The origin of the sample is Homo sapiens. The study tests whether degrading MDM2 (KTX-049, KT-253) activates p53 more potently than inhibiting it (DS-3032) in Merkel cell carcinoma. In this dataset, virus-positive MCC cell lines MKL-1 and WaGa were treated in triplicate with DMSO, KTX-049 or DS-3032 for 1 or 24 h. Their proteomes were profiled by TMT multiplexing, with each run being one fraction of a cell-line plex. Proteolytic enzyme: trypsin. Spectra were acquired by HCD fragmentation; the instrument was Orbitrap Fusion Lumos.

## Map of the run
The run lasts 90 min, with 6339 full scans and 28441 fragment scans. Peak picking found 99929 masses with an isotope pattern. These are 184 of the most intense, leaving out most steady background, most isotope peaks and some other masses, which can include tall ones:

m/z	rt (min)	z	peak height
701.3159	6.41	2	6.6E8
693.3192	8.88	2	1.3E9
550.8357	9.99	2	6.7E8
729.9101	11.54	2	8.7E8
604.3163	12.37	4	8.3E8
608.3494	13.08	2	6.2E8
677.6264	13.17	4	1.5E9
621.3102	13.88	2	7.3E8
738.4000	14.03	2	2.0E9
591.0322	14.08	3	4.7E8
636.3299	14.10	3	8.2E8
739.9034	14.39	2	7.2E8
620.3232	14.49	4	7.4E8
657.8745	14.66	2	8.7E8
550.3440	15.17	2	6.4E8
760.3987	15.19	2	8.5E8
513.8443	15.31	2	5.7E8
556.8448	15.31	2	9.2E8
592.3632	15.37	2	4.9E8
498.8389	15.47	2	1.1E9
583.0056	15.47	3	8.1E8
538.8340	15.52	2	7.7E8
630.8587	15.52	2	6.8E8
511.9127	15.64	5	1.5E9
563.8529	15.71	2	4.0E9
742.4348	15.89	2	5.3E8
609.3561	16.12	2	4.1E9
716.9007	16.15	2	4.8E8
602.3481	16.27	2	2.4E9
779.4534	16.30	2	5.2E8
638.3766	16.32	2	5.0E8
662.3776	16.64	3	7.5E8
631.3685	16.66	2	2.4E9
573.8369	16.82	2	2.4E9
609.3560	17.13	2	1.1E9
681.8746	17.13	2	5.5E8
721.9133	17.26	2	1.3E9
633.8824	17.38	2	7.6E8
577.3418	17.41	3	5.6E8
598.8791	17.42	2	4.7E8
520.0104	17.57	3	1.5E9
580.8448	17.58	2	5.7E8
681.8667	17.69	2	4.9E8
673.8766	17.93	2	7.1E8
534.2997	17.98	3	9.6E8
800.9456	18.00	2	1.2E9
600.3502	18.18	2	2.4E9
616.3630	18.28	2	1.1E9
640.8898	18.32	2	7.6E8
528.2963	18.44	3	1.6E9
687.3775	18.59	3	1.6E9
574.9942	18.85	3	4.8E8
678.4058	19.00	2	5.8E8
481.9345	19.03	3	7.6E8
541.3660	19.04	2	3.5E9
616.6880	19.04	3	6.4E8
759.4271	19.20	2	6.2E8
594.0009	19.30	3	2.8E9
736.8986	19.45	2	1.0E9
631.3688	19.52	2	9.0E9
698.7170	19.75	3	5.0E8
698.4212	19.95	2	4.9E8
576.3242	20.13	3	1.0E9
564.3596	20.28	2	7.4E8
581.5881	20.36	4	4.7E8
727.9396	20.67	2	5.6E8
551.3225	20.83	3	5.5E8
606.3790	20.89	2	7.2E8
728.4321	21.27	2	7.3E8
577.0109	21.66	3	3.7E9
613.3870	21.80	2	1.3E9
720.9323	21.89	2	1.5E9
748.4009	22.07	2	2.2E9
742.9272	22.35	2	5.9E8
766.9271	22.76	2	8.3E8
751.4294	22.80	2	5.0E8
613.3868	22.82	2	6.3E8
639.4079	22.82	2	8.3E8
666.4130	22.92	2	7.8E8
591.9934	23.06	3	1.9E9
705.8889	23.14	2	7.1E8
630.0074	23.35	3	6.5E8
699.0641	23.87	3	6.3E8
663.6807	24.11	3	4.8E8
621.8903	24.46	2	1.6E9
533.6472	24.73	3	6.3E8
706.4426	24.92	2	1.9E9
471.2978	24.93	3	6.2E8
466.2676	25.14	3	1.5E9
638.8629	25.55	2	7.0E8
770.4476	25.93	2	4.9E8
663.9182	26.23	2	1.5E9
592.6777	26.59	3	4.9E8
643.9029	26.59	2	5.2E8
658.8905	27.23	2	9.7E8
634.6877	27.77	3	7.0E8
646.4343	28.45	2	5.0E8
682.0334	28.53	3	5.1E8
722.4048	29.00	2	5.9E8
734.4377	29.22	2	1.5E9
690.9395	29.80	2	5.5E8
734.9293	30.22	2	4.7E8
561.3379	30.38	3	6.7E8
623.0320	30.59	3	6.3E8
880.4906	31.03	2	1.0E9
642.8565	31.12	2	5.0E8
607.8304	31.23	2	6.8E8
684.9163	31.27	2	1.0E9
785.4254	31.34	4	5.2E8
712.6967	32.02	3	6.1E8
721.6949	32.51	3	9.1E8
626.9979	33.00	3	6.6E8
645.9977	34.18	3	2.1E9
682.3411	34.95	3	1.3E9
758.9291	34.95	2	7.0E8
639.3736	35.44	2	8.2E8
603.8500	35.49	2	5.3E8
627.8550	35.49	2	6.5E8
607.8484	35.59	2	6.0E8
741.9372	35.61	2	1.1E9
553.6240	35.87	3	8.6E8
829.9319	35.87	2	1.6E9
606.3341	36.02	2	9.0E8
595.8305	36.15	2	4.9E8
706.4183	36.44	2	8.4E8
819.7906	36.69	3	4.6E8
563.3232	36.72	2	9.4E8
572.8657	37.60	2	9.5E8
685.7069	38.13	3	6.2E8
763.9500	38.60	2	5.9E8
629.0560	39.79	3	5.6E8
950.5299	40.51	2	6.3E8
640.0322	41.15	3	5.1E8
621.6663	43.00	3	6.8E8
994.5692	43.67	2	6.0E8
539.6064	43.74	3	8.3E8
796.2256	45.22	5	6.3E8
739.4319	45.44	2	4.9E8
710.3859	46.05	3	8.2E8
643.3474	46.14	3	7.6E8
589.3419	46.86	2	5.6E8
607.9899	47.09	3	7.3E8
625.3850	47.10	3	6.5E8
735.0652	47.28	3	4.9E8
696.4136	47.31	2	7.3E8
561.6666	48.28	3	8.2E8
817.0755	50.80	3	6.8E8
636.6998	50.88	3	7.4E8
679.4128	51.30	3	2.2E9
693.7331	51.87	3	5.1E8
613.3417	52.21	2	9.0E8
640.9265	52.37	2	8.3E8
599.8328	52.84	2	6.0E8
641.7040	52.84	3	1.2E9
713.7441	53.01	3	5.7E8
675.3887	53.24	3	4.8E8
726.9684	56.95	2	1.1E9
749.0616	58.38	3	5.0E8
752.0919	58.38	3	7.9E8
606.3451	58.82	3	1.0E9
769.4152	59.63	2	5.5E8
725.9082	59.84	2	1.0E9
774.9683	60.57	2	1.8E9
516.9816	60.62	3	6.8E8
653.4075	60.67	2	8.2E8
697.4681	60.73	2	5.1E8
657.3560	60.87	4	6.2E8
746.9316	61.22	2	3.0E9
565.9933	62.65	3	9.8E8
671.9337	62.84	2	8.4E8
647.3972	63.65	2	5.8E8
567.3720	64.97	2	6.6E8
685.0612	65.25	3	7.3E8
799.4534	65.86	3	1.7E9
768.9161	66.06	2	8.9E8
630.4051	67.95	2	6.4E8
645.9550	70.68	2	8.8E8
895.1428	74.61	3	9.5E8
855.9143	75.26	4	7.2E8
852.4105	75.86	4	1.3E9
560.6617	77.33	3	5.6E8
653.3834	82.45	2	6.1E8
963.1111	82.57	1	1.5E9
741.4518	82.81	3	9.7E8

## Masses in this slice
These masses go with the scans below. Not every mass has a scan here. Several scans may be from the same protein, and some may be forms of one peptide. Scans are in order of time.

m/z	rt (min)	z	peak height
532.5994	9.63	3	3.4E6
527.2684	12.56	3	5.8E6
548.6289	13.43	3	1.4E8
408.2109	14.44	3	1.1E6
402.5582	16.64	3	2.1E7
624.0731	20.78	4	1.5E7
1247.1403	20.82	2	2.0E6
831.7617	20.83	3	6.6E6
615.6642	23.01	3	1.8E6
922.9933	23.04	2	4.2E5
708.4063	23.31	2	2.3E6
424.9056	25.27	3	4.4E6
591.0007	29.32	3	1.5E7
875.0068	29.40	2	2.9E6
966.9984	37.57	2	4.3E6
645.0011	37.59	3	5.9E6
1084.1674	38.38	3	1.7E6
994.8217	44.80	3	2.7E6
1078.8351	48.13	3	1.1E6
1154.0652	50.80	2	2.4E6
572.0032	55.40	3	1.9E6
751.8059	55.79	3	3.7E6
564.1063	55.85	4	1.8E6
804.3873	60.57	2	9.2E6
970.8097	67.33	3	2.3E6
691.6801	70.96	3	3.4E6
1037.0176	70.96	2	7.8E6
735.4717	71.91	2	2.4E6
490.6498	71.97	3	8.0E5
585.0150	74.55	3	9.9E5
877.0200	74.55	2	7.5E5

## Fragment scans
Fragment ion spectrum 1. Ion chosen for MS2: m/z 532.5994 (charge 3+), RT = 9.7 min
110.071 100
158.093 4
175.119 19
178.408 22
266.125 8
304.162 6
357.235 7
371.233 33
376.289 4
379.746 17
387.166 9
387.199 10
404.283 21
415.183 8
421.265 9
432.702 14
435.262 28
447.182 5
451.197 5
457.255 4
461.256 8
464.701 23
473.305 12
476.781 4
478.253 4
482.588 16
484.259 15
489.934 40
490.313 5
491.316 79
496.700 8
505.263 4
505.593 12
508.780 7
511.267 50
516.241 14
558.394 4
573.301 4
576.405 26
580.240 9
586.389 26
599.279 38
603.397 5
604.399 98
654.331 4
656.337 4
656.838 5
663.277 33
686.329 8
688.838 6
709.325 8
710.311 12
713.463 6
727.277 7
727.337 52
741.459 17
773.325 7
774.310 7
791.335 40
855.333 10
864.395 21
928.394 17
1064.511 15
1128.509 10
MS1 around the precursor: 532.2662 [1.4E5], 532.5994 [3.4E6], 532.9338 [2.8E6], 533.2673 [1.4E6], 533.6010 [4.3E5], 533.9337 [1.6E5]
Proposed sequence: (tmtpro)-VSIHQM(ox)EM(ox)ER [firm]
Assigned peaks: 110.07 -> immonium H, 604.40 -> b3+, 491.32 -> b2+, 511.27 -> prec-CH4SO+++, 791.34 -> y6-CH4SO+, 371.23 -> b4++, 663.28 -> y5-CH4SO+, 435.26 -> b5++, 576.41 -> a3+, 586.39 -> b3-H2O+, 464.70 -> y7-CH4SO++, 404.28 -> b1+, 175.12 -> y1+, 741.46 -> b4+, 928.39 -> y7-CH4SO+, 516.24 -> y4-CH4SO+, 473.31 -> b2-H2O+, 1128.51 -> y9-CH4SO+, 387.20 -> y3-CH4SO+, 855.33 -> y6+, 580.24 -> y4+, 496.70 -> y7++, 266.13 -> internal HQ, 508.78 -> b6++, 727.28 -> y5+, 304.16 -> y2+, 713.46 -> a4+, 451.20 -> y3+, 158.09 -> y1-NH3+, 573.30 -> b7++, 376.29 -> a1+

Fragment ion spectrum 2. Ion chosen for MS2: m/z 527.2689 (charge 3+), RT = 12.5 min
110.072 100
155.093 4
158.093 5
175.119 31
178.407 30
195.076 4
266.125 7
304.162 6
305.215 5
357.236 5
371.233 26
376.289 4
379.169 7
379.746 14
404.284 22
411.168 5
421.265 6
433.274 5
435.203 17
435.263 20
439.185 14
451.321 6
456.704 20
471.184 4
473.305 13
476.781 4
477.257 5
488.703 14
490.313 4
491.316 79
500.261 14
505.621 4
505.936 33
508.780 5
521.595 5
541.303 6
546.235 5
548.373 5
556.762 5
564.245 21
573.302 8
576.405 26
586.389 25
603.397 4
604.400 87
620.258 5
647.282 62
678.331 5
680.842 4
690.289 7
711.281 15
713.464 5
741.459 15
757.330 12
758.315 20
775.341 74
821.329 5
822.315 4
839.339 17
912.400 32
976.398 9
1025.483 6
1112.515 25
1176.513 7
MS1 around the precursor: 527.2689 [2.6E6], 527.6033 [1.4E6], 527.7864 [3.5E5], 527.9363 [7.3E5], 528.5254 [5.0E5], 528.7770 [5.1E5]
Compared with scan 1, the neutral mass is about 15.99 Da lighter. Recurring here: scan 1's b3+, b4+, b4++, b5++, b6++, b7++, y1+ and y2+. Moved by the same mass, divided by the ion's charge: that scan's y3+ to 435.20, y4+ to 564.25, y5+ to 711.28, y6+ to 839.34, y7++ to 488.70.
Proposed sequence: (tmtpro)-VSIHQM(ox)EMER [firm]
Assigned peaks: 110.07 -> immonium H, 604.40 -> b3+, 491.32 -> b2+, 775.34 -> y6-CH4SO+, 647.28 -> y5-CH4SO+, 505.94 -> prec-CH4SO+++, 912.40 -> y7-CH4SO+, 175.12 -> y1+, 576.41 -> a3+, 371.23 -> b4++, 586.39 -> b3-H2O+, 1112.52 -> y9-CH4SO+, 404.28 -> b1+, 564.25 -> y4+, 456.70 -> y7-CH4SO++, 435.26 -> b5++, 435.20 -> y3+, 839.34 -> y6+, 741.46 -> b4+, 711.28 -> y5+, 488.70 -> y7++, 473.31 -> b2-H2O+, 976.40 -> y7+, 573.30 -> b7++, 1176.51 -> y9+, 266.13 -> internal HQ, 304.16 -> y2+, 1025.48 -> y8-CH4SO+, 508.78 -> b6++, 521.60 -> prec-NH3+++, 411.17 -> y6-H2O++, 546.24 -> y4-H2O+, 713.46 -> a4+, 158.09 -> y1-NH3+, 305.22 -> tag ion, 821.33 -> y6-H2O+, 376.29 -> a1+, 822.32 -> y6-NH3+

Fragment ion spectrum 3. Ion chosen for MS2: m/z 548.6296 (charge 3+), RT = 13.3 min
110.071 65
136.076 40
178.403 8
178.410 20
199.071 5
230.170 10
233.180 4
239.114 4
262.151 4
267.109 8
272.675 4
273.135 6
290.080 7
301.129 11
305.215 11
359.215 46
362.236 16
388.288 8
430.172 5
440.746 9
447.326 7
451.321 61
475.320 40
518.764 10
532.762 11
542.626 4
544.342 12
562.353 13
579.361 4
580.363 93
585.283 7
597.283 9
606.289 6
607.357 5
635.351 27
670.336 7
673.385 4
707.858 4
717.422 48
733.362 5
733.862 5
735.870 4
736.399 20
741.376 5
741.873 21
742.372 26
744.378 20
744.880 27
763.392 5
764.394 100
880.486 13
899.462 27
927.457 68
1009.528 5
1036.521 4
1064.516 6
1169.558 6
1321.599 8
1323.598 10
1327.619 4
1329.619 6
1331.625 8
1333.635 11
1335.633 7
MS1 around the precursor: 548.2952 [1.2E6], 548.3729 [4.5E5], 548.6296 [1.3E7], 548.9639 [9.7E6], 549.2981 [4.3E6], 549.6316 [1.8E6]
Proposed sequence: (tmtpro)-GIC(cam)EYHEK(tmtpro) [firm]
Assigned peaks: 764.39 -> b4+, 580.36 -> y2+, 927.46 -> b5+, 110.07 -> immonium H, 451.32 -> y1+, 717.42 -> y3+, 359.22 -> y3++, 136.08 -> immonium Y, 475.32 -> b2+, 635.35 -> b3+, 899.46 -> a5+, 736.40 -> a4+, 362.24 -> b1+, 562.35 -> y2-H2O+, 880.49 -> y4+, 532.76 -> b6++, 301.13 -> internal YH, 305.22 -> tag ion, 440.75 -> y4++, 597.28 -> b7++, 267.11 -> internal HE, 447.33 -> a2+, 290.08 -> internal C(cam)E, 585.28 -> y6++, 1169.56 -> y6+, 1064.52 -> b6+, 273.14 -> internal YH-CO, 607.36 -> a3+, 1009.53 -> y5+, 430.17 -> internal EYH, 1036.52 -> a6+, 542.63 -> prec-H2O+++, 239.11 -> internal HE-CO

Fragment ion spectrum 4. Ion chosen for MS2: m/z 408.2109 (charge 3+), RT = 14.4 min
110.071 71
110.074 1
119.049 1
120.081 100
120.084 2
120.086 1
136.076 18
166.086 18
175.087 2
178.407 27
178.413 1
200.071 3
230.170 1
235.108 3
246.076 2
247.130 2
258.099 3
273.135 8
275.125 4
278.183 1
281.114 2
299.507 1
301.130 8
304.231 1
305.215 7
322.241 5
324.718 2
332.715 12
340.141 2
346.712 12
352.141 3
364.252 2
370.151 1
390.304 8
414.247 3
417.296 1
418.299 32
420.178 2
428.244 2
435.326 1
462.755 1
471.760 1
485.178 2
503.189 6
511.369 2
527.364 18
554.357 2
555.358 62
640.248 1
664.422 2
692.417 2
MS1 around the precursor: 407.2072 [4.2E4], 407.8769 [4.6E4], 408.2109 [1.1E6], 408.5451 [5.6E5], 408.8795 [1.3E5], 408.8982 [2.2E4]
Proposed sequence: (tmtpro)-LHHYSDF [firm]
Assigned peaks: 120.08 -> immonium F, 110.07 -> immonium H, 555.36 -> b2+, 418.30 -> b1+, 166.09 -> y1+, 136.08 -> immonium Y, 527.36 -> a2+, 346.71 -> b3++, 301.13 -> internal HY, 390.30 -> a1+, 273.14 -> internal HY-CO, 305.22 -> tag ion, 503.19 -> internal HYSD, 275.13 -> internal HH, 247.13 -> internal HH-CO, 664.42 -> a3+, 281.11 -> y2+, 428.24 -> b4++, 692.42 -> b3+, 471.76 -> b5++, 462.76 -> b5-H2O++, 278.18 -> b2++

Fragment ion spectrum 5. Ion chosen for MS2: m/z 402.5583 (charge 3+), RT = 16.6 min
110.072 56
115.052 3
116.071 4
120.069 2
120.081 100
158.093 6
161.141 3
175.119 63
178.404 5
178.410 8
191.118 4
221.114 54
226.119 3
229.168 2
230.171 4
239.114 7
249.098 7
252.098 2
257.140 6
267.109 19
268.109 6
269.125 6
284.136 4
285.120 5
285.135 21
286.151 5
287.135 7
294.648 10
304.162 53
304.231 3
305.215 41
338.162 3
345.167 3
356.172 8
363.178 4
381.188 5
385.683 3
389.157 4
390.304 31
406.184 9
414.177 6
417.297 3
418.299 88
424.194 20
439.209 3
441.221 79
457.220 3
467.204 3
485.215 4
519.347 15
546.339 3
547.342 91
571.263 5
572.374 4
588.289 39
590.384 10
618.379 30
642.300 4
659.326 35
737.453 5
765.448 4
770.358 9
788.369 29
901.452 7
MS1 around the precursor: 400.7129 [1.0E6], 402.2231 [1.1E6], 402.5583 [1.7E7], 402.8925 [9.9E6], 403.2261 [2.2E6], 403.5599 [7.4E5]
Proposed sequence: (tmtpro)-LEAFHER [firm]
Assigned peaks: 120.08 -> immonium F, 547.34 -> b2+, 418.30 -> b1+, 441.22 -> y3+, 175.12 -> y1+, 110.07 -> immonium H, 221.11 -> y3++, 304.16 -> y2+, 305.22 -> tag ion, 588.29 -> y4+, 659.33 -> y5+, 390.30 -> a1+, 618.38 -> b3+, 788.37 -> y6+, 285.14 -> internal FH, 424.19 -> y3-NH3+, 267.11 -> internal HE, 519.35 -> a2+, 590.38 -> a3+, 294.65 -> y4++, 770.36 -> y6-H2O+, 356.17 -> internal AFH, 239.11 -> internal HE-CO, 287.14 -> y2-NH3+, 249.10 -> internal HE-H2O, 158.09 -> y1-NH3+, 257.14 -> internal FH-CO, 414.18 -> internal FHE, 571.26 -> y4-NH3+, 737.45 -> a4+, 286.15 -> y2-H2O+, 485.22 -> internal EAFH, 642.30 -> y5-NH3+, 765.45 -> b4+, 385.68 -> y6-H2O++

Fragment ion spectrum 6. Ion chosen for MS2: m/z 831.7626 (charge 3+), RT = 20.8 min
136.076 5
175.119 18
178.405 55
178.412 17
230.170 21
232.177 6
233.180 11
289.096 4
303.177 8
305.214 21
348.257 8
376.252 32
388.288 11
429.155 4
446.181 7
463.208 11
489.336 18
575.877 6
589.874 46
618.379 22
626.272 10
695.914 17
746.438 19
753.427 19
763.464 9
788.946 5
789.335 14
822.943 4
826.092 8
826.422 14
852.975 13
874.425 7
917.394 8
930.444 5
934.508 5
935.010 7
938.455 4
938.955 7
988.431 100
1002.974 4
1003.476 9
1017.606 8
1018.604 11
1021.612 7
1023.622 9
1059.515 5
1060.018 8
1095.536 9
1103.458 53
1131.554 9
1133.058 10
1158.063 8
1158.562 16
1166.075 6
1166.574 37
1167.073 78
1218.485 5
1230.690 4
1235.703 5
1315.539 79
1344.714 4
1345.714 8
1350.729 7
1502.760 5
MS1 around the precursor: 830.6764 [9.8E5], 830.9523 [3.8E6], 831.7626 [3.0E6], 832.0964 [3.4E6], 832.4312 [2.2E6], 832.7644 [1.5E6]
Proposed sequence: (tmtpro)-ALEQK(tmtpro)PDDAQYYC(cam)QR [firm]
Assigned peaks: 988.43 -> y7+, 1315.54 -> y10+, 1103.46 -> y8+, 589.87 -> b5++, 376.25 -> b1+, 618.38 -> b3+, 305.21 -> tag ion, 753.43 -> b8++, 746.44 -> b4+, 175.12 -> y1+, 489.34 -> b2+, 695.91 -> b7++, 826.42 -> prec-NH3+++ 13C, 789.34 -> y5+, 852.98 -> b10++, 463.21 -> y3+, 626.27 -> y4+, 1003.48 -> y13++ 13C, 826.09 -> prec-NH3+++, 917.39 -> y6+, 1060.02 -> y14++ 13C, 303.18 -> y2+, 348.26 -> a1+, 935.01 -> b11++ 13C, 938.96 -> y12++ 13C, 446.18 -> y3-NH3+, 874.43 -> y11++, 1059.52 -> y14++, 788.95 -> b9++, 934.51 -> b11++, 136.08 -> immonium Y, 1218.49 -> y9+, 938.46 -> y12++, 1002.97 -> y13++, 289.10 -> internal C(cam)Q

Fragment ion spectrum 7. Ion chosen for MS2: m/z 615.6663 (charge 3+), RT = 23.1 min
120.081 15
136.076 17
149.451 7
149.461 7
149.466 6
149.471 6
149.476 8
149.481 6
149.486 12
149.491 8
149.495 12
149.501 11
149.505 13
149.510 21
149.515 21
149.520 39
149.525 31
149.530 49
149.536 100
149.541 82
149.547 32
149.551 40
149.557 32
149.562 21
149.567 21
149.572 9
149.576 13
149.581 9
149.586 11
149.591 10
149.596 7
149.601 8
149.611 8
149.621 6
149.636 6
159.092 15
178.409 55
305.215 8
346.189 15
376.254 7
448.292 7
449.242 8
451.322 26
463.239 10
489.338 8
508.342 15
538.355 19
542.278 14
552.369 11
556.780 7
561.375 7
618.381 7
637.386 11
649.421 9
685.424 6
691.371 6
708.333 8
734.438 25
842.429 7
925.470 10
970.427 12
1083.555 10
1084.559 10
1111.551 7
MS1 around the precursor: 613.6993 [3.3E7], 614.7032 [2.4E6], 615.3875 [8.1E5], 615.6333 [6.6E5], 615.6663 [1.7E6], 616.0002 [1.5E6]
Proposed sequence: (tmtpro)-RDDAYWPEGK(tmtpro) [good]
Assigned peaks: 451.32 -> y1+, 734.44 -> y4+, 136.08 -> immonium Y, 508.34 -> y2+, 346.19 -> b3++, 159.09 -> immonium W, 637.39 -> y3+, 1084.56 -> a6+ 13C, 925.47 -> b5+, 1083.56 -> a6+, 463.24 -> b5++, 305.22 -> tag ion, 1111.55 -> b6+, 691.37 -> b3+

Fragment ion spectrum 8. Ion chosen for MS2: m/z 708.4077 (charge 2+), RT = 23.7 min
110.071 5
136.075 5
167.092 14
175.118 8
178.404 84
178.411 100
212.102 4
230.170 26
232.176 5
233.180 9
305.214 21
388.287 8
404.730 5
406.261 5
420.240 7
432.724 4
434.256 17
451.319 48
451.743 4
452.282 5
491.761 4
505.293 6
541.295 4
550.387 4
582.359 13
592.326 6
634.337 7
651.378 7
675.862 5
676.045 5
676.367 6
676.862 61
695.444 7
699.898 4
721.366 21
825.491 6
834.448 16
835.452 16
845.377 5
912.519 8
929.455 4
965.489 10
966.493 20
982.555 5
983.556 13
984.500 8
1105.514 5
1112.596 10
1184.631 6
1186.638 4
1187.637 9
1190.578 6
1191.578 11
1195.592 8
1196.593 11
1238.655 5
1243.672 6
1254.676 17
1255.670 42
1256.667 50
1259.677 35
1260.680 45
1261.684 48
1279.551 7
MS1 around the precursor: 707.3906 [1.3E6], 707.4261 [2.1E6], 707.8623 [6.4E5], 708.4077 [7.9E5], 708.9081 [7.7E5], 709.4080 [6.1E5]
Proposed sequence: (tmtpro)-EASEIMK(tmtpro) [firm]
Assigned peaks: 451.32 -> y1+, 305.21 -> tag ion, 721.37 -> b4+, 434.26 -> b1+, 835.45 -> b5+ 13C, 834.45 -> b5+, 582.36 -> y2+, 965.49 -> b6+, 695.44 -> y3+, 505.29 -> b2+, 592.33 -> b3+, 982.56 -> y6+, 406.26 -> a1+, 699.90 -> prec-NH3++

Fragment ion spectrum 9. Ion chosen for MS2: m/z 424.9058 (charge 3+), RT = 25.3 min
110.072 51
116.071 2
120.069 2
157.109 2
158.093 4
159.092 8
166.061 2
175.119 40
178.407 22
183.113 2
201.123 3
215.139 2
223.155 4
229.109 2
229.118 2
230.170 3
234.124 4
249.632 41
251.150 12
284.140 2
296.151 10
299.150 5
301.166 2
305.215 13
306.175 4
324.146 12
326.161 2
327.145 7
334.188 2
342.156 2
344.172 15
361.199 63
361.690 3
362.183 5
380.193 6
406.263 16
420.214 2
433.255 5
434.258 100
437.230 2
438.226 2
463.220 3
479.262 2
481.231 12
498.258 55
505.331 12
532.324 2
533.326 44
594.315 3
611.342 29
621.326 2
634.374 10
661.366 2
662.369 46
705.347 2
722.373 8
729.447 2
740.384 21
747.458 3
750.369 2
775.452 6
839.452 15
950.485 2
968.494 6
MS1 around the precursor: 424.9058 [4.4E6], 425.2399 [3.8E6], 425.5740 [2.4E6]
Proposed sequence: (tmtpro)-EVELHWR [firm]
Assigned peaks: 434.26 -> b1+, 361.20 -> y2+, 498.26 -> y3+, 110.07 -> immonium H, 662.37 -> b3+, 533.33 -> b2+, 249.63 -> y3++, 175.12 -> y1+, 611.34 -> y4+, 740.38 -> y5+, 406.26 -> a1+, 839.45 -> y6+, 344.17 -> y2-NH3+, 305.22 -> tag ion, 251.15 -> internal LH, 481.23 -> y3-NH3+, 505.33 -> a2+, 324.15 -> internal HW, 634.37 -> a3+, 296.15 -> internal HW-CO, 722.37 -> y5-H2O+, 159.09 -> immonium W, 380.19 -> internal ELH, 775.45 -> b4+, 362.18 -> y5-NH3++, 158.09 -> y1-NH3+, 306.18 -> y4++, 223.16 -> internal LH-CO, 361.69 -> y5-H2O++, 201.12 -> internal VE-CO, 594.32 -> y4-NH3+, 747.46 -> a4+, 437.23 -> internal LHW, 479.26 -> internal VELH, 229.12 -> internal VE, 157.11 -> y1-H2O+

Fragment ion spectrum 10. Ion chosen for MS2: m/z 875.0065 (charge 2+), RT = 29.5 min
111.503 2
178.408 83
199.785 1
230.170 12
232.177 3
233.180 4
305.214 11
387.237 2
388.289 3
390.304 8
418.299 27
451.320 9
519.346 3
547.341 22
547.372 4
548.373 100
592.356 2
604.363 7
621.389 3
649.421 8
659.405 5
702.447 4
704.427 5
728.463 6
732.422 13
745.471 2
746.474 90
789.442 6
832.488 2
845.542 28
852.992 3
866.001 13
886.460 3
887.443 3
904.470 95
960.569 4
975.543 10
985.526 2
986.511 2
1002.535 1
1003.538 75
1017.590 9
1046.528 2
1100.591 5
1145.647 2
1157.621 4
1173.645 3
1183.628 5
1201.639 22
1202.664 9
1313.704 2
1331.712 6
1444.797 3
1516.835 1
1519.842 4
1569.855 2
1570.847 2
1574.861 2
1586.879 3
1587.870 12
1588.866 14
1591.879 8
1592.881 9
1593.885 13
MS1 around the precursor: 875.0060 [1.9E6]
Proposed sequence: (tmtpro)-LEGQGDVPTPK(tmtpro) [firm]
Assigned peaks: 548.37 -> y2+, 904.47 -> b6+, 746.47 -> y4+, 1003.54 -> b7+, 845.54 -> y5+, 418.30 -> b1+, 1201.64 -> b9+, 547.34 -> b2+, 866.00 -> prec-H2O++, 732.42 -> b4+, 305.21 -> tag ion, 975.54 -> a7+, 1017.59 -> y7+, 1202.66 -> y9+, 451.32 -> y1+, 649.42 -> y3+, 390.30 -> a1+, 604.36 -> b3+, 789.44 -> b5+, 728.46 -> y4-H2O+, 1331.71 -> y10+, 1183.63 -> b9-H2O+, 704.43 -> a4+, 1100.59 -> b8+, 960.57 -> y6+, 519.35 -> a2+, 886.46 -> b6-H2O+, 1173.65 -> a9+, 887.44 -> b6-NH3+, 986.51 -> b7-NH3+, 1145.65 -> y8+, 985.53 -> b7-H2O+, 1313.70 -> y10-H2O+

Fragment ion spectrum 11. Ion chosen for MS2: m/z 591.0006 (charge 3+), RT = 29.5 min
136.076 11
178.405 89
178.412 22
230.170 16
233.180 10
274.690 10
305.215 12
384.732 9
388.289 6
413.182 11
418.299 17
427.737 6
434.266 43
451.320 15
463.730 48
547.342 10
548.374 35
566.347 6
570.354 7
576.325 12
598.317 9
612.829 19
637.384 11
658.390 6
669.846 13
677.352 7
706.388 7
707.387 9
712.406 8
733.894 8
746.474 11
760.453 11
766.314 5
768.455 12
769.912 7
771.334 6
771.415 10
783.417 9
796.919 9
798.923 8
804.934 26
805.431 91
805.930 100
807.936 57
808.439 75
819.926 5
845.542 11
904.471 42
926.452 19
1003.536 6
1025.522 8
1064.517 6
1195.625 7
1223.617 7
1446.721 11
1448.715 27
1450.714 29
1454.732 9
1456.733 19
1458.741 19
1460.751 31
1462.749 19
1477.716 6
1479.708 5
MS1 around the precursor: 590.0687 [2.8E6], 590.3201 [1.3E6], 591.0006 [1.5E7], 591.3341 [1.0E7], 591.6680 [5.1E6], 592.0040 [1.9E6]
Proposed sequence: (tmtpro)-LEGQGDVPTPK(tmtpro) with a sodium ion in place of a proton (+21.982 Da) (unlocalised) [tentative]
Assigned peaks: 548.37 -> y2+, 926.45 -> b6+, 612.83 -> y9++, 418.30 -> b1+, 451.32 -> y1+, 305.22 -> tag ion, 746.47 -> y4+, 845.54 -> y5+, 547.34 -> b2+, 274.69 -> y2++, 1025.52 -> b7+, 677.35 -> y10++, 1195.63 -> a9+, 1223.62 -> b9+

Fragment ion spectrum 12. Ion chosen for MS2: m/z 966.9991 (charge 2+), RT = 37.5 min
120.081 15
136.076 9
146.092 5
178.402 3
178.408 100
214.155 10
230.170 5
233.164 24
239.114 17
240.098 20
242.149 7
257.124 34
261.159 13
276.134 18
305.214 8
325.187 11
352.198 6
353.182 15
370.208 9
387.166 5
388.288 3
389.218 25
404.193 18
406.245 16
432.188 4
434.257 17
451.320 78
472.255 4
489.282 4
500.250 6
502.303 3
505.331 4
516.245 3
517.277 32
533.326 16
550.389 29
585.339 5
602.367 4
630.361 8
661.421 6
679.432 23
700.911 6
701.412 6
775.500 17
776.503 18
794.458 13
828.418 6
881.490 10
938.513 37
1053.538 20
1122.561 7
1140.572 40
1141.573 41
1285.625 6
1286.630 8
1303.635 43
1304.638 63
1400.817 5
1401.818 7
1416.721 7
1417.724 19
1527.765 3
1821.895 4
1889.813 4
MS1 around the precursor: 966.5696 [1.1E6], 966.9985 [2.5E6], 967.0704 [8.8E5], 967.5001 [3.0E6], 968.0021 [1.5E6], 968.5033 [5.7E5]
Proposed sequence: LFQQIYSDGSDEVK(tmtpro) [firm]
Assigned peaks: 451.32 -> y1+, 1304.64 -> y9+ 13C, 1303.64 -> y9+, 1141.57 -> y8+ 13C, 1140.57 -> y8+, 938.51 -> y6+, 257.12 -> internal QQ, 517.28 -> b4+, 550.39 -> y2+, 389.22 -> b3+, 233.16 -> a2+, 679.43 -> y3+, 1053.54 -> y7+, 276.13 -> internal FQ, 404.19 -> internal FQQ, 120.08 -> immonium F, 794.46 -> y4+, 261.16 -> b2+, 214.16 -> internal QI-CO, 881.49 -> y5+, 136.08 -> immonium Y, 370.21 -> internal QQI, 1286.63 -> y9-H2O+ 13C, 630.36 -> b5+, 305.21 -> tag ion, 242.15 -> internal QI, 1416.72 -> y10+, 1122.56 -> y8-H2O+, 1285.63 -> y9-H2O+, 500.25 -> b4-NH3+, 661.42 -> y3-H2O+, 489.28 -> a4+, 602.37 -> a5+

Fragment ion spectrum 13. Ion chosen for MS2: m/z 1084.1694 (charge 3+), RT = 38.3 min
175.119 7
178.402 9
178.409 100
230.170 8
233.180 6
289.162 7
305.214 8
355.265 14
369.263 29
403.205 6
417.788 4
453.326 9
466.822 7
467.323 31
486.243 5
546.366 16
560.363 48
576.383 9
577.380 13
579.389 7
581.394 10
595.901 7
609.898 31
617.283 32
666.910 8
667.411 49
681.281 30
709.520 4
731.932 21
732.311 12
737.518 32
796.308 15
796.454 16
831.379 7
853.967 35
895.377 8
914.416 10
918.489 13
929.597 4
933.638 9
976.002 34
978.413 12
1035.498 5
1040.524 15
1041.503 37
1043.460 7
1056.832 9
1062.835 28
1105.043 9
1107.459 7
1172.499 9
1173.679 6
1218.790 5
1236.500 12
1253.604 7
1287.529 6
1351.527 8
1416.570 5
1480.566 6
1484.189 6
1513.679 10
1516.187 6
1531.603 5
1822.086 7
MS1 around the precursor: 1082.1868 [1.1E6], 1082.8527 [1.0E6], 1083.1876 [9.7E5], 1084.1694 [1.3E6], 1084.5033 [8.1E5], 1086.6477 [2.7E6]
Proposed sequence: (tmtpro)-K(tmtpro)PVWVDEEDEDEEM(ox)VDMM(ox)NNR [fair] / (tmtpro)-K(tmtpro)PVWVDEEDEDEEM(ox)VDM(ox)MNNR [speculative]
The site of the modification is ambiguous.
Assigned peaks for the first candidate: 667.41 -> b6++, 560.36 -> b4++, 853.97 -> b9++, 976.00 -> b11++, 617.28 -> y5-CH4SO+, 737.52 -> b1+, 609.90 -> b5++, 467.32 -> b3++, 681.28 -> y5+, 369.26 -> b1++, 1062.84 -> prec-CH4SO+++, 731.93 -> b7++, 796.45 -> b8++, 796.31 -> y6+, 1040.52 -> b12++, 918.49 -> b10++, 1236.50 -> y10-CH4SO+, 978.41 -> y8-CH4SO+, 732.31 -> y6-CH4SO+, 933.64 -> b3+, 1105.04 -> b13++, 895.38 -> y7+, 305.21 -> tag ion, 1351.53 -> y11-CH4SO+, 289.16 -> y2+, 831.38 -> y7-CH4SO+, 1107.46 -> y9-CH4SO+, 175.12 -> y1+, 1480.57 -> y12-CH4SO+, 403.21 -> y3+, 486.24 -> y4-CH4SO+, 1218.79 -> b5+, 417.79 -> b2++, 709.52 -> a1+

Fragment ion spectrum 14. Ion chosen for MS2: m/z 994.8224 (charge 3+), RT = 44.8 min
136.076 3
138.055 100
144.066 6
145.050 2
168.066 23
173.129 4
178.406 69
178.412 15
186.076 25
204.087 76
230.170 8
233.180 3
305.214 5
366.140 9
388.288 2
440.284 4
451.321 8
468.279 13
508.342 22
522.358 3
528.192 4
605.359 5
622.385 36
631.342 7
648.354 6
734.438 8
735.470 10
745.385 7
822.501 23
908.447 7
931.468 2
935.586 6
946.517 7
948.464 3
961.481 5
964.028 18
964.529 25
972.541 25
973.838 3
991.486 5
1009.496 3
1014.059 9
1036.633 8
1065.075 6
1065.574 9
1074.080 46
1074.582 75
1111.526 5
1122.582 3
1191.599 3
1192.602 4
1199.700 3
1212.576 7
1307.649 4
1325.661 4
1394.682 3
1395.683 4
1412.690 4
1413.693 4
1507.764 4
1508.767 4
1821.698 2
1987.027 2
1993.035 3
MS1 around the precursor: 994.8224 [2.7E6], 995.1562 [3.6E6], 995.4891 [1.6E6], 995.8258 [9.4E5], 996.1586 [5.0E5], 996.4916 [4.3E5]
Proposed sequence: (tmtpro)-YYNYTLSINGK(tmtpro) plus an N-glycan near 1038 Da; its composition is open [good]
Assigned peaks: 138.06 -> HexNAc fragment, 204.09 -> HexNAc, 1074.58 -> Y1++ 13C, 1074.08 -> Y1++, 622.39 -> y3+, 972.54 -> Y0++, 186.08 -> HexNAc-H2O, 822.50 -> y5+, 168.07 -> HexNAc-2H2O, 508.34 -> y2+, 468.28 -> b1+, 735.47 -> y4+, 366.14 -> HexHexNAc, 1036.63 -> y7+, 451.32 -> y1+, 745.39 -> b3+, 908.45 -> b4+, 631.34 -> b2+, 144.07 -> HexNAc fragment, 935.59 -> y6+, 305.21 -> tag ion, 605.36 -> y3-NH3+, 991.49 -> b5-H2O+, 528.19 -> Hex2HexNAc, 440.28 -> a1+, 1192.60 -> b7-H2O+ 13C, 1199.70 -> y8+, 1009.50 -> b5+, 1122.58 -> b6+, 1191.60 -> b7-H2O+, 136.08 -> immonium Y

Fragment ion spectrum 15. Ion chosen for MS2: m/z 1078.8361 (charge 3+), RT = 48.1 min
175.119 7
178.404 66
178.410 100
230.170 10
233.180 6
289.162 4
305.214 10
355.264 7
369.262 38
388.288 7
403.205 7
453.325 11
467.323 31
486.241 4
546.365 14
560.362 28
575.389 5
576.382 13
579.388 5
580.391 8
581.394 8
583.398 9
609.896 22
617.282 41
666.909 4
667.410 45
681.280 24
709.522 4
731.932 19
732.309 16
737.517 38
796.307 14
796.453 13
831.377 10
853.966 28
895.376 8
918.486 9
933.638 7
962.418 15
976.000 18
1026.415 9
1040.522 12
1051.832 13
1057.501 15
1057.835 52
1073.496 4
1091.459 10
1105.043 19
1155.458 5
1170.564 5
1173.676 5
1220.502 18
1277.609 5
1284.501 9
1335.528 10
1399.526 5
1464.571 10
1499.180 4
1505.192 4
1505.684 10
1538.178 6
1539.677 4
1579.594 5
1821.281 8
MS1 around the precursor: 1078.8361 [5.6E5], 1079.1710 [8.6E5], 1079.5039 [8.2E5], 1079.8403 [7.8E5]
Proposed sequence: (tmtpro)-K(tmtpro)PVWVDEEDEDEEMVDMM(ox)NNR [fair] / (tmtpro)-K(tmtpro)PVWVDEEDEDEEMVDM(ox)MNNR [speculative]
The site of the modification is ambiguous.
Assigned peaks for the first candidate: 1057.84 -> prec-CH4SO+++ 13C, 667.41 -> b6++, 617.28 -> y5-CH4SO+, 369.26 -> b1++, 737.52 -> b1+, 467.32 -> b3++, 560.36 -> b4++, 853.97 -> b9++, 681.28 -> y5+, 609.90 -> b5++, 1105.04 -> b13++, 731.93 -> b7++, 976.00 -> b11++, 1220.50 -> y10-CH4SO+, 732.31 -> y6-CH4SO+, 962.42 -> y8-CH4SO+, 1057.50 -> prec-CH4SO+++, 796.31 -> y6+, 796.45 -> b8++, 1040.52 -> b12++, 831.38 -> y7-CH4SO+, 1091.46 -> y9-CH4SO+, 1464.57 -> y12-CH4SO+, 305.21 -> tag ion, 1335.53 -> y11-CH4SO+, 1284.50 -> y10+, 1026.42 -> y8+, 918.49 -> b10++, 895.38 -> y7+, 175.12 -> y1+, 933.64 -> b3+, 403.21 -> y3+, 1579.59 -> y13-CH4SO+, 1170.56 -> b14++, 1155.46 -> y9+, 1399.53 -> y11+, 1277.61 -> b16++, 709.52 -> a1+, 289.16 -> y2+, 486.24 -> y4-CH4SO+

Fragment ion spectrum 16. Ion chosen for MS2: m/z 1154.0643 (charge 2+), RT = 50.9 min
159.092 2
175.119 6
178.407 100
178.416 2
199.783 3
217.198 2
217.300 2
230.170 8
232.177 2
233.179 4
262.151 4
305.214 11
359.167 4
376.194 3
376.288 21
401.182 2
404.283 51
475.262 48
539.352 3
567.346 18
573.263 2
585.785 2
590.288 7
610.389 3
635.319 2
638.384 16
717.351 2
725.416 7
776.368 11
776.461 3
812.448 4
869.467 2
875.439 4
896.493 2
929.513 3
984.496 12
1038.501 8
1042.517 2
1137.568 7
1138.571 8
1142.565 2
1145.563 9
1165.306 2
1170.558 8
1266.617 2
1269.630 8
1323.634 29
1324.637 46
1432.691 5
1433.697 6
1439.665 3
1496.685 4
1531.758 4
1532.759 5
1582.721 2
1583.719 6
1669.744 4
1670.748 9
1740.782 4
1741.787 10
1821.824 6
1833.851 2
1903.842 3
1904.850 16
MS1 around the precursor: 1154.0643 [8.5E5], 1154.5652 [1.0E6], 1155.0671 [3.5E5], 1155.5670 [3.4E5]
Proposed sequence: (tmtpro)-VYASSGDGEVYVWDVNSR [firm]
Assigned peaks: 404.28 -> b1+, 475.26 -> y4+, 1324.64 -> y11+ 13C, 1323.63 -> y11+, 376.29 -> a1+, 567.35 -> b2+, 638.38 -> b3+, 984.50 -> b7+, 776.37 -> y6+, 305.21 -> tag ion, 1670.75 -> y15+ 13C, 1138.57 -> y9+ 13C, 1170.56 -> b9+, 1269.63 -> b10+, 1038.50 -> y8+, 725.42 -> b4+, 1137.57 -> y9+, 590.29 -> y5+, 1433.70 -> b11+ 13C, 175.12 -> y1+, 1532.76 -> b12+ 13C, 1432.69 -> b11+, 1669.74 -> y15+, 262.15 -> y2+, 875.44 -> y7+, 1531.76 -> b12+, 812.45 -> b5+, 1740.78 -> y16+, 359.17 -> y3-NH3+, 539.35 -> a2+, 376.19 -> y3+, 1903.84 -> y17+, 610.39 -> a3+, 573.26 -> y5-NH3+, 1582.72 -> y14+, 401.18 -> internal VWD, 1142.57 -> a9+, 159.09 -> immonium W, 869.47 -> b6+, 1266.62 -> y10+

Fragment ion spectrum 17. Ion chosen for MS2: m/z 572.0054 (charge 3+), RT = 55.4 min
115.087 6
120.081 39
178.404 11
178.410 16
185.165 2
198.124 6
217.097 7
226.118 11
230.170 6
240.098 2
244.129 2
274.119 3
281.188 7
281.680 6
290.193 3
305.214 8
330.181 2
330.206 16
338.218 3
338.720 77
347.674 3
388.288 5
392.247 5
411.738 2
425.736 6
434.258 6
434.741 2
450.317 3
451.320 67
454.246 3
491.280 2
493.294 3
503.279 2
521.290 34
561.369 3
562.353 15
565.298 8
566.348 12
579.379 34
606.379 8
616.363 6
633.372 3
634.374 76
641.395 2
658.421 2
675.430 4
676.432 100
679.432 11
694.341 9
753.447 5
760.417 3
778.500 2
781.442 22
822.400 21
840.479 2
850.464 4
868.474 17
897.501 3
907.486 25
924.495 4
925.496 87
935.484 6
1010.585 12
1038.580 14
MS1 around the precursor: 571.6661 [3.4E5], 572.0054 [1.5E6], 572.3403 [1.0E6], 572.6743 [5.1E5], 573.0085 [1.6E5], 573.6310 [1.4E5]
Proposed sequence: (tmtpro)-SELFSGLPQK(tmtpro) [firm]
Assigned peaks: 676.43 -> y3+, 925.50 -> b6+, 338.72 -> y3++, 634.37 -> b3+, 451.32 -> y1+, 120.08 -> immonium F, 521.29 -> b2+, 579.38 -> y2+, 907.49 -> b6-H2O+, 781.44 -> b4+, 868.47 -> b5+, 330.21 -> y3-NH3++, 562.35 -> y2-NH3+, 1038.58 -> b7+, 1010.59 -> a7+, 226.12 -> internal PQ, 305.21 -> tag ion, 606.38 -> a3+, 616.36 -> b3-H2O+, 281.68 -> y2-NH3++, 198.12 -> internal PQ-CO, 392.25 -> b1+, 753.45 -> a4+, 850.46 -> b5-H2O+, 897.50 -> a6+, 493.29 -> a2+, 290.19 -> y2++, 561.37 -> y2-H2O+, 503.28 -> b2-H2O+, 840.48 -> a5+, 658.42 -> y3-H2O+
Another precursor seems to contribute: (tmtpro)-EMEQLVLDK(tmtpro), 3+, precursor 571.66. Ions: 565.30 -> b2+, 566.35 -> y2+, 679.43 -> y3+, 694.34 -> b3+, 778.50 -> y4+, 822.40 -> b4+, 935.48 -> b5+

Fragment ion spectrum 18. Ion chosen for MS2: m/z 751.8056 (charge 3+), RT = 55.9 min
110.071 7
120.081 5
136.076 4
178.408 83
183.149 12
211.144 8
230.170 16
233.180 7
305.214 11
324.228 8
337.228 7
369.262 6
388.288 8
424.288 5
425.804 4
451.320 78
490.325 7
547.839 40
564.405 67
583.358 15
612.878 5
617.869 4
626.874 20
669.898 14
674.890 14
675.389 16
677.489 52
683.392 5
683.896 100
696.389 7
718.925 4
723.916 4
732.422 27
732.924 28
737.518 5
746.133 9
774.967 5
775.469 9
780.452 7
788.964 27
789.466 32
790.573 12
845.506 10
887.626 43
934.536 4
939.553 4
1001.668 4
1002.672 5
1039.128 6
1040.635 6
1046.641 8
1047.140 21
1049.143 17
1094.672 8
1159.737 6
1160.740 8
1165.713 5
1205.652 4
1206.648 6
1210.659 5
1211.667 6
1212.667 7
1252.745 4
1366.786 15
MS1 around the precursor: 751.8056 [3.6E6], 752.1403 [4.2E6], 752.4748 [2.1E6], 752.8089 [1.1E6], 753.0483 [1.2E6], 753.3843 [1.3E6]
Proposed sequence: (tmtpro)-K(tmtpro)IEDASNPLLLK(tmtpro) [firm]
Assigned peaks: 683.90 -> b7++, 451.32 -> y1+, 564.41 -> y2+, 677.49 -> y3+, 887.63 -> y5+, 547.84 -> b4++, 789.47 -> b9++ 13C, 732.92 -> b8++ 13C, 788.96 -> b9++, 732.42 -> b8++, 626.87 -> b6++, 675.39 -> b7-NH3++, 1366.79 -> b7+, 583.36 -> b5++, 674.89 -> b7-H2O++, 183.15 -> internal PL-CO, 790.57 -> y4+, 305.21 -> tag ion, 845.51 -> b10++, 746.13 -> prec-NH3+++, 211.14 -> internal PL, 324.23 -> internal PLL, 1094.67 -> b4+, 1160.74 -> y8+ 13C, 490.33 -> b3++, 780.45 -> b9-NH3++, 1159.74 -> y8+, 369.26 -> b1++, 737.52 -> b1+, 1002.67 -> y6+ 13C, 1165.71 -> b5+, 1001.67 -> y6+, 617.87 -> b6-H2O++, 1252.75 -> b6+, 425.80 -> b2++

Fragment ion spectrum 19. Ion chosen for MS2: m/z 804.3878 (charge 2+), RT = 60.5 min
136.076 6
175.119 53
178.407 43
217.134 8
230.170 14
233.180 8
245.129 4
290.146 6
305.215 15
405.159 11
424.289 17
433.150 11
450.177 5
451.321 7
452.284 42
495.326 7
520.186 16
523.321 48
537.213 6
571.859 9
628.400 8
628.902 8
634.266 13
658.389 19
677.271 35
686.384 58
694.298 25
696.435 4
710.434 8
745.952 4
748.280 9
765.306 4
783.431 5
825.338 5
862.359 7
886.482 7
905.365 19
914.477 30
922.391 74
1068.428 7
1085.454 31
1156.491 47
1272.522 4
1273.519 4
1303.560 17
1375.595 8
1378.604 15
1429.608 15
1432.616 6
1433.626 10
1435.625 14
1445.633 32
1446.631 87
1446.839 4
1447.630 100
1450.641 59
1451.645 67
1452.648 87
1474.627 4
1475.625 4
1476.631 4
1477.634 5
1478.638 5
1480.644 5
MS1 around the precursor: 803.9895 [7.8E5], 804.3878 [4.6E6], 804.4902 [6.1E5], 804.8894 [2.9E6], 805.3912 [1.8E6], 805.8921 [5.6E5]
Proposed sequence: (tmtpro)-FAYPMPFC(cam)DR [firm]
Assigned peaks: 922.39 -> y7+, 686.38 -> b3+, 175.12 -> y1+, 523.32 -> b2+, 1156.49 -> y9+, 452.28 -> b1+, 677.27 -> y5-NH3+, 1085.45 -> y8+, 914.48 -> b5+, 694.30 -> y5+, 905.37 -> y7-NH3+, 658.39 -> a3+, 424.29 -> a1+, 520.19 -> internal PFC(cam)D, 305.22 -> tag ion, 433.15 -> y3-NH3+, 405.16 -> internal PFC(cam), 748.28 -> internal PMPFC(cam)D, 217.13 -> internal PF-CO, 886.48 -> a5+, 495.33 -> a2+, 1068.43 -> y8-NH3+, 290.15 -> y2+, 136.08 -> immonium Y, 783.43 -> b4+, 825.34 -> y6+, 450.18 -> y3+, 245.13 -> internal PF

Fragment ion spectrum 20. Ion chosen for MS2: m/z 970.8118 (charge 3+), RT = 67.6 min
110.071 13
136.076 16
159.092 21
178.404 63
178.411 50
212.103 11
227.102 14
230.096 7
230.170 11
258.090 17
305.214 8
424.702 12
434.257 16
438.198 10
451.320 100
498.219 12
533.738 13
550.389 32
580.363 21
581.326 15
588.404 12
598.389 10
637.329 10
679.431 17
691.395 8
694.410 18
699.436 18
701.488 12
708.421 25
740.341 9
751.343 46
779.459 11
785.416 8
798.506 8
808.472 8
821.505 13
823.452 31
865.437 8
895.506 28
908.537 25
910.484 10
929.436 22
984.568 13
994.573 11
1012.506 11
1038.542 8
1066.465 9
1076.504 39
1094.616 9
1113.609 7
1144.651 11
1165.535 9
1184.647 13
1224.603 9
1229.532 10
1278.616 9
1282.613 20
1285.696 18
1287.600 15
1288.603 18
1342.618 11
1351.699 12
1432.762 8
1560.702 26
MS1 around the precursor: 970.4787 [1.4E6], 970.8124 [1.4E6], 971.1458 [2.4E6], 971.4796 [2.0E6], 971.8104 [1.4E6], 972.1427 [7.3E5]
Proposed sequence: (tmtpro)-M(ox)GQYEFPNPEWSEVSEEVK(tmtpro) via the M+1 peak [firm]
Assigned peaks: 451.32 -> y1+, 1076.50 -> b6+, 550.39 -> y2+, 895.51 -> y5+, 929.44 -> b5+, 159.09 -> immonium W, 1288.60 -> b8+ 13C, 679.43 -> y3+, 136.08 -> immonium Y, 1287.60 -> b8+, 1012.51 -> b6-CH4SO+, 994.57 -> y6+, 438.20 -> internal PNPE, 637.33 -> b3+, 808.47 -> y4+, 865.44 -> b5-CH4SO+, 305.21 -> tag ion

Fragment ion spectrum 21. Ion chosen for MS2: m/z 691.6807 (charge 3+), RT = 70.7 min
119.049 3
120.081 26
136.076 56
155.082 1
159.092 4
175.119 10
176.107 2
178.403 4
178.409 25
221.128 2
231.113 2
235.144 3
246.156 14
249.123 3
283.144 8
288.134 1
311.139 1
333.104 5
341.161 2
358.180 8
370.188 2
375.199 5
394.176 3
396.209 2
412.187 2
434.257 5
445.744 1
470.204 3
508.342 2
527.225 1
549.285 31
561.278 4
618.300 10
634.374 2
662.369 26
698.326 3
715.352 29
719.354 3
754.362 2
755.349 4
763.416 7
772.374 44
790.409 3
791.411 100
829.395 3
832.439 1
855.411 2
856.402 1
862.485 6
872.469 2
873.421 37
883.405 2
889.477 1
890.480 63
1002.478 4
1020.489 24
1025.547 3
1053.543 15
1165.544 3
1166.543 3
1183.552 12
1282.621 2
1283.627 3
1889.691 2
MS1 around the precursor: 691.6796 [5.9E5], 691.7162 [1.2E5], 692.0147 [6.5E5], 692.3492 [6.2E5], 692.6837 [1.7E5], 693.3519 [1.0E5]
Proposed sequence: (tmtpro)-EDIEVYFTGPGWEAR [firm]
Assigned peaks: 791.41 -> b4+, 890.48 -> b5+, 136.08 -> immonium Y, 772.37 -> y7+, 873.42 -> y8+, 549.29 -> b2+, 715.35 -> y6+, 120.08 -> immonium F, 662.37 -> b3+, 1020.49 -> y9+, 1053.54 -> b6+, 246.16 -> y2+, 1183.55 -> y10+, 618.30 -> y5+, 175.12 -> y1+, 283.14 -> internal YF-CO, 358.18 -> y6++, 763.42 -> a4+, 862.49 -> a5+, 434.26 -> b1+, 375.20 -> y3+, 1002.48 -> y9-H2O+, 561.28 -> y4+, 755.35 -> y7-NH3+, 159.09 -> immonium W, 1166.54 -> y10-H2O+ 13C, 249.12 -> internal FT, 394.18 -> internal YFT-H2O, 698.33 -> y6-NH3+, 1165.54 -> y10-H2O+, 1025.55 -> a6+, 1283.63 -> y11+ 13C, 470.20 -> internal PGWE, 634.37 -> a3+, 231.11 -> internal FT-H2O, 1282.62 -> y11+, 412.19 -> internal YFT, 341.16 -> internal PGW, 221.13 -> internal FT-CO, 754.36 -> y7-H2O+, 872.47 -> b5-H2O+, 855.41 -> y8-H2O+, 311.14 -> internal YF, 155.08 -> internal GP, 856.40 -> y8-NH3+

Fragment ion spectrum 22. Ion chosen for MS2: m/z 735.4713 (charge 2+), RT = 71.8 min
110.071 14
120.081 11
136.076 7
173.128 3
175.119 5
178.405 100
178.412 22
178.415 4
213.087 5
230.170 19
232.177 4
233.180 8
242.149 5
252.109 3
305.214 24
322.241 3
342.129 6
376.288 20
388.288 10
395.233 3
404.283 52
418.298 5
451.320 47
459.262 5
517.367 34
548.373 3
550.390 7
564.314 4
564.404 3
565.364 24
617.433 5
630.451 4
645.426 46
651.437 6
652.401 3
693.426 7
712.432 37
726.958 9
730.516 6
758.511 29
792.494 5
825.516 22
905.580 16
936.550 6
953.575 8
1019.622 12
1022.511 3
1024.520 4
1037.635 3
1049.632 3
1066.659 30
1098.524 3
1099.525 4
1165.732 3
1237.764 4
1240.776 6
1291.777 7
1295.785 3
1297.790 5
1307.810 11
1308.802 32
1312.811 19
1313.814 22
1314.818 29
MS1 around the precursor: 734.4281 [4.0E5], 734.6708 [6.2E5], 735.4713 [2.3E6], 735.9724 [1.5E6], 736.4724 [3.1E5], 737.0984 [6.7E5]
Proposed sequence: (tmtpro)-VLQIFNK(tmtpro) [firm]
Assigned peaks: 404.28 -> b1+, 451.32 -> y1+, 645.43 -> b3+, 712.43 -> y3+, 517.37 -> b2+, 1066.66 -> y6+, 758.51 -> b4+, 305.21 -> tag ion, 565.36 -> y2+, 825.52 -> y4+, 376.29 -> a1+, 905.58 -> b5+, 1019.62 -> b6+, 120.08 -> immonium F, 726.96 -> prec-NH3++, 953.58 -> y5+, 936.55 -> y5-NH3+, 730.52 -> a4+, 617.43 -> a3+, 242.15 -> internal LQ, 1049.63 -> y6-NH3+

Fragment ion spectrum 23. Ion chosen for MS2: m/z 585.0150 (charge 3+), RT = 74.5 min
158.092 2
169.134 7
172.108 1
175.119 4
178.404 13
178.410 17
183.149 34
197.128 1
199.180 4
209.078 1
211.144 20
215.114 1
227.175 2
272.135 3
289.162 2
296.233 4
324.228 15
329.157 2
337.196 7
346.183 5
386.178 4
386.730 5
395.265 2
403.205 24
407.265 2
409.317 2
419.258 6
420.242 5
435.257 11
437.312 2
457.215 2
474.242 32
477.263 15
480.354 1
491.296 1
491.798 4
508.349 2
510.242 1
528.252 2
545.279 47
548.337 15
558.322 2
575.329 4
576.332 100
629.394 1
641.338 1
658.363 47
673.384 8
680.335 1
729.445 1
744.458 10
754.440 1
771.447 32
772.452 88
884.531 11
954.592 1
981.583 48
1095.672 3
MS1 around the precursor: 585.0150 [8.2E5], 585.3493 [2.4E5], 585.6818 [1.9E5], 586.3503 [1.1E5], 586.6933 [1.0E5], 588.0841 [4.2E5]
Proposed sequence: (tmtpro)-DGVPVPLIIAAGGGGR [firm]
Assigned peaks: 576.33 -> b3+, 772.45 -> b5+, 981.58 -> y11+, 545.28 -> y7+, 658.36 -> y8+, 183.15 -> internal PL-CO, 771.45 -> y9+, 474.24 -> y6+, 403.21 -> y5+, 211.14 -> internal PL, 324.23 -> internal PLI, 548.34 -> a3+, 477.26 -> b2+, 884.53 -> y10+, 744.46 -> a5+, 673.38 -> b4+, 169.13 -> internal VP-CO, 346.18 -> y4+, 420.24 -> b1+, 199.18 -> internal LI-CO, 386.18 -> y5-NH3+, 175.12 -> y1+, 272.14 -> y3-NH3+, 1095.67 -> b8+, 437.31 -> internal PLII, 457.22 -> y6-NH3+, 528.25 -> y7-NH3+, 158.09 -> y1-NH3+, 407.27 -> internal PVPL, 558.32 -> b3-H2O+, 508.35 -> internal PLIIA, 227.18 -> internal LI, 329.16 -> y4-NH3+, 289.16 -> y3+, 491.30 -> y11++, 197.13 -> internal VP, 754.44 -> b5-H2O+, 215.11 -> y2-NH3+, 641.34 -> y8-NH3+

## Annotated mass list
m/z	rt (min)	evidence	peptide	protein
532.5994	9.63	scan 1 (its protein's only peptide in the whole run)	(tmtpro)-VSIHQM(ox)EM(ox)ER	GINS4 (rests on one peptide)
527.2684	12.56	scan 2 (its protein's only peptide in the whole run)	(tmtpro)-VSIHQM(ox)EMER	GINS4 (rests on one peptide)
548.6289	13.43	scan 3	(tmtpro)-GIC(cam)EYHEK(tmtpro)	SUGT1
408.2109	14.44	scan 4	(tmtpro)-LHHYSDF	UTP18
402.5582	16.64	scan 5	(tmtpro)-LEAFHER	SAFB2
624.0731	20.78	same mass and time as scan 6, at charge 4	(tmtpro)-ALEQK(tmtpro)PDDAQYYC(cam)QR	SUGT1
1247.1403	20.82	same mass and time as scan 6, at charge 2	(tmtpro)-ALEQK(tmtpro)PDDAQYYC(cam)QR	SUGT1
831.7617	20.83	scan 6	(tmtpro)-ALEQK(tmtpro)PDDAQYYC(cam)QR	SUGT1
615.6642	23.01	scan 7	(tmtpro)-RDDAYWPEGK(tmtpro)	SAFB2
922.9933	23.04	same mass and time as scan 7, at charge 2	(tmtpro)-RDDAYWPEGK(tmtpro)	SAFB2
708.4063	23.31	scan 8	(tmtpro)-EASEIMK(tmtpro)	MAPKAPK2
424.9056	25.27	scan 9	(tmtpro)-EVELHWR	MAPKAPK2
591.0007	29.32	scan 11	(tmtpro)-LEGQGDVPTPK(tmtpro) with a sodium ion in place of a proton (+21.982 Da) (unlocalised) (only a guess)	SUGT1, if the peptide is right
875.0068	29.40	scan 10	(tmtpro)-LEGQGDVPTPK(tmtpro)	SUGT1
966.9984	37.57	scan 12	LFQQIYSDGSDEVK(tmtpro)	SUGT1
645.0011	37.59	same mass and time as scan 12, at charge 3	LFQQIYSDGSDEVK(tmtpro)	SUGT1
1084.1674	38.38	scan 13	(tmtpro)-K(tmtpro)PVWVDEEDEDEEM(ox)VDMM(ox)NNR (site uncertain)	UTP18
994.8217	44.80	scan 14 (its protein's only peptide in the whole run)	(tmtpro)-YYNYTLSINGK(tmtpro) plus an N-glycan near 1038 Da; its composition is open	GNS (rests on one peptide)
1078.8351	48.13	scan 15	(tmtpro)-K(tmtpro)PVWVDEEDEDEEMVDMM(ox)NNR (site uncertain)	UTP18
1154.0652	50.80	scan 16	(tmtpro)-VYASSGDGEVYVWDVNSR	UTP18
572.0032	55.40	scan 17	(tmtpro)-SELFSGLPQK(tmtpro)	RARS2
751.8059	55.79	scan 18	(tmtpro)-K(tmtpro)IEDASNPLLLK(tmtpro)	MAPKAPK2
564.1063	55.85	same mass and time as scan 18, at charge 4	(tmtpro)-K(tmtpro)IEDASNPLLLK(tmtpro)	MAPKAPK2
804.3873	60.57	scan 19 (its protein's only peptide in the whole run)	(tmtpro)-FAYPMPFC(cam)DR	CAPN7 (rests on one peptide)
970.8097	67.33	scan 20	(tmtpro)-M(ox)GQYEFPNPEWSEVSEEVK(tmtpro) via the M+1 peak	MAPKAPK2
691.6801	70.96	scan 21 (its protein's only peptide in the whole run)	(tmtpro)-EDIEVYFTGPGWEAR	RELA (rests on one peptide)
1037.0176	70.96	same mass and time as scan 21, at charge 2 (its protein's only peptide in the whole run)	(tmtpro)-EDIEVYFTGPGWEAR	RELA (rests on one peptide)
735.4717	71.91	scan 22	(tmtpro)-VLQIFNK(tmtpro)	MAPKAPK2
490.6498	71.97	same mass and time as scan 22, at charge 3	(tmtpro)-VLQIFNK(tmtpro)	MAPKAPK2
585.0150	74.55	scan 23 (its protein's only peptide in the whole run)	(tmtpro)-DGVPVPLIIAAGGGGR	ALK (rests on one peptide)
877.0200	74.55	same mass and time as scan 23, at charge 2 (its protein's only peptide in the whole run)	(tmtpro)-DGVPVPLIIAAGGGGR	ALK (rests on one peptide)

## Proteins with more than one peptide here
- Scans 3, 6, 10 and 12: 4 peptides of Protein SGT1 homolog (SUGT1, Q9Y2Z0). These scans cover residues 37-51, 86-93, 257-267 and 312-325 of its 365 residues. Scan 11 may belong here too.
- Scans 4, 13, 15 and 16: 3 peptides of U3 small nucleolar RNA-associated protein 18 homolog (UTP18, Q9Y5J1). These scans cover residues 139-159, 397-414 and 550-556 of its 556 residues.
- Scans 5 and 7: 2 peptides of Scaffold attachment factor B2 (SAFB2, Q14151). These scans cover residues 651-657 and 737-746 of its 953 residues.
- Scans 8, 9, 18, 20 and 22: 5 peptides of MAP kinase-activated protein kinase 2 (MAPKAPK2, P49137). These scans cover residues 78-84, 104-110, 162-168, 281-299 and 374-385 of its 400 residues.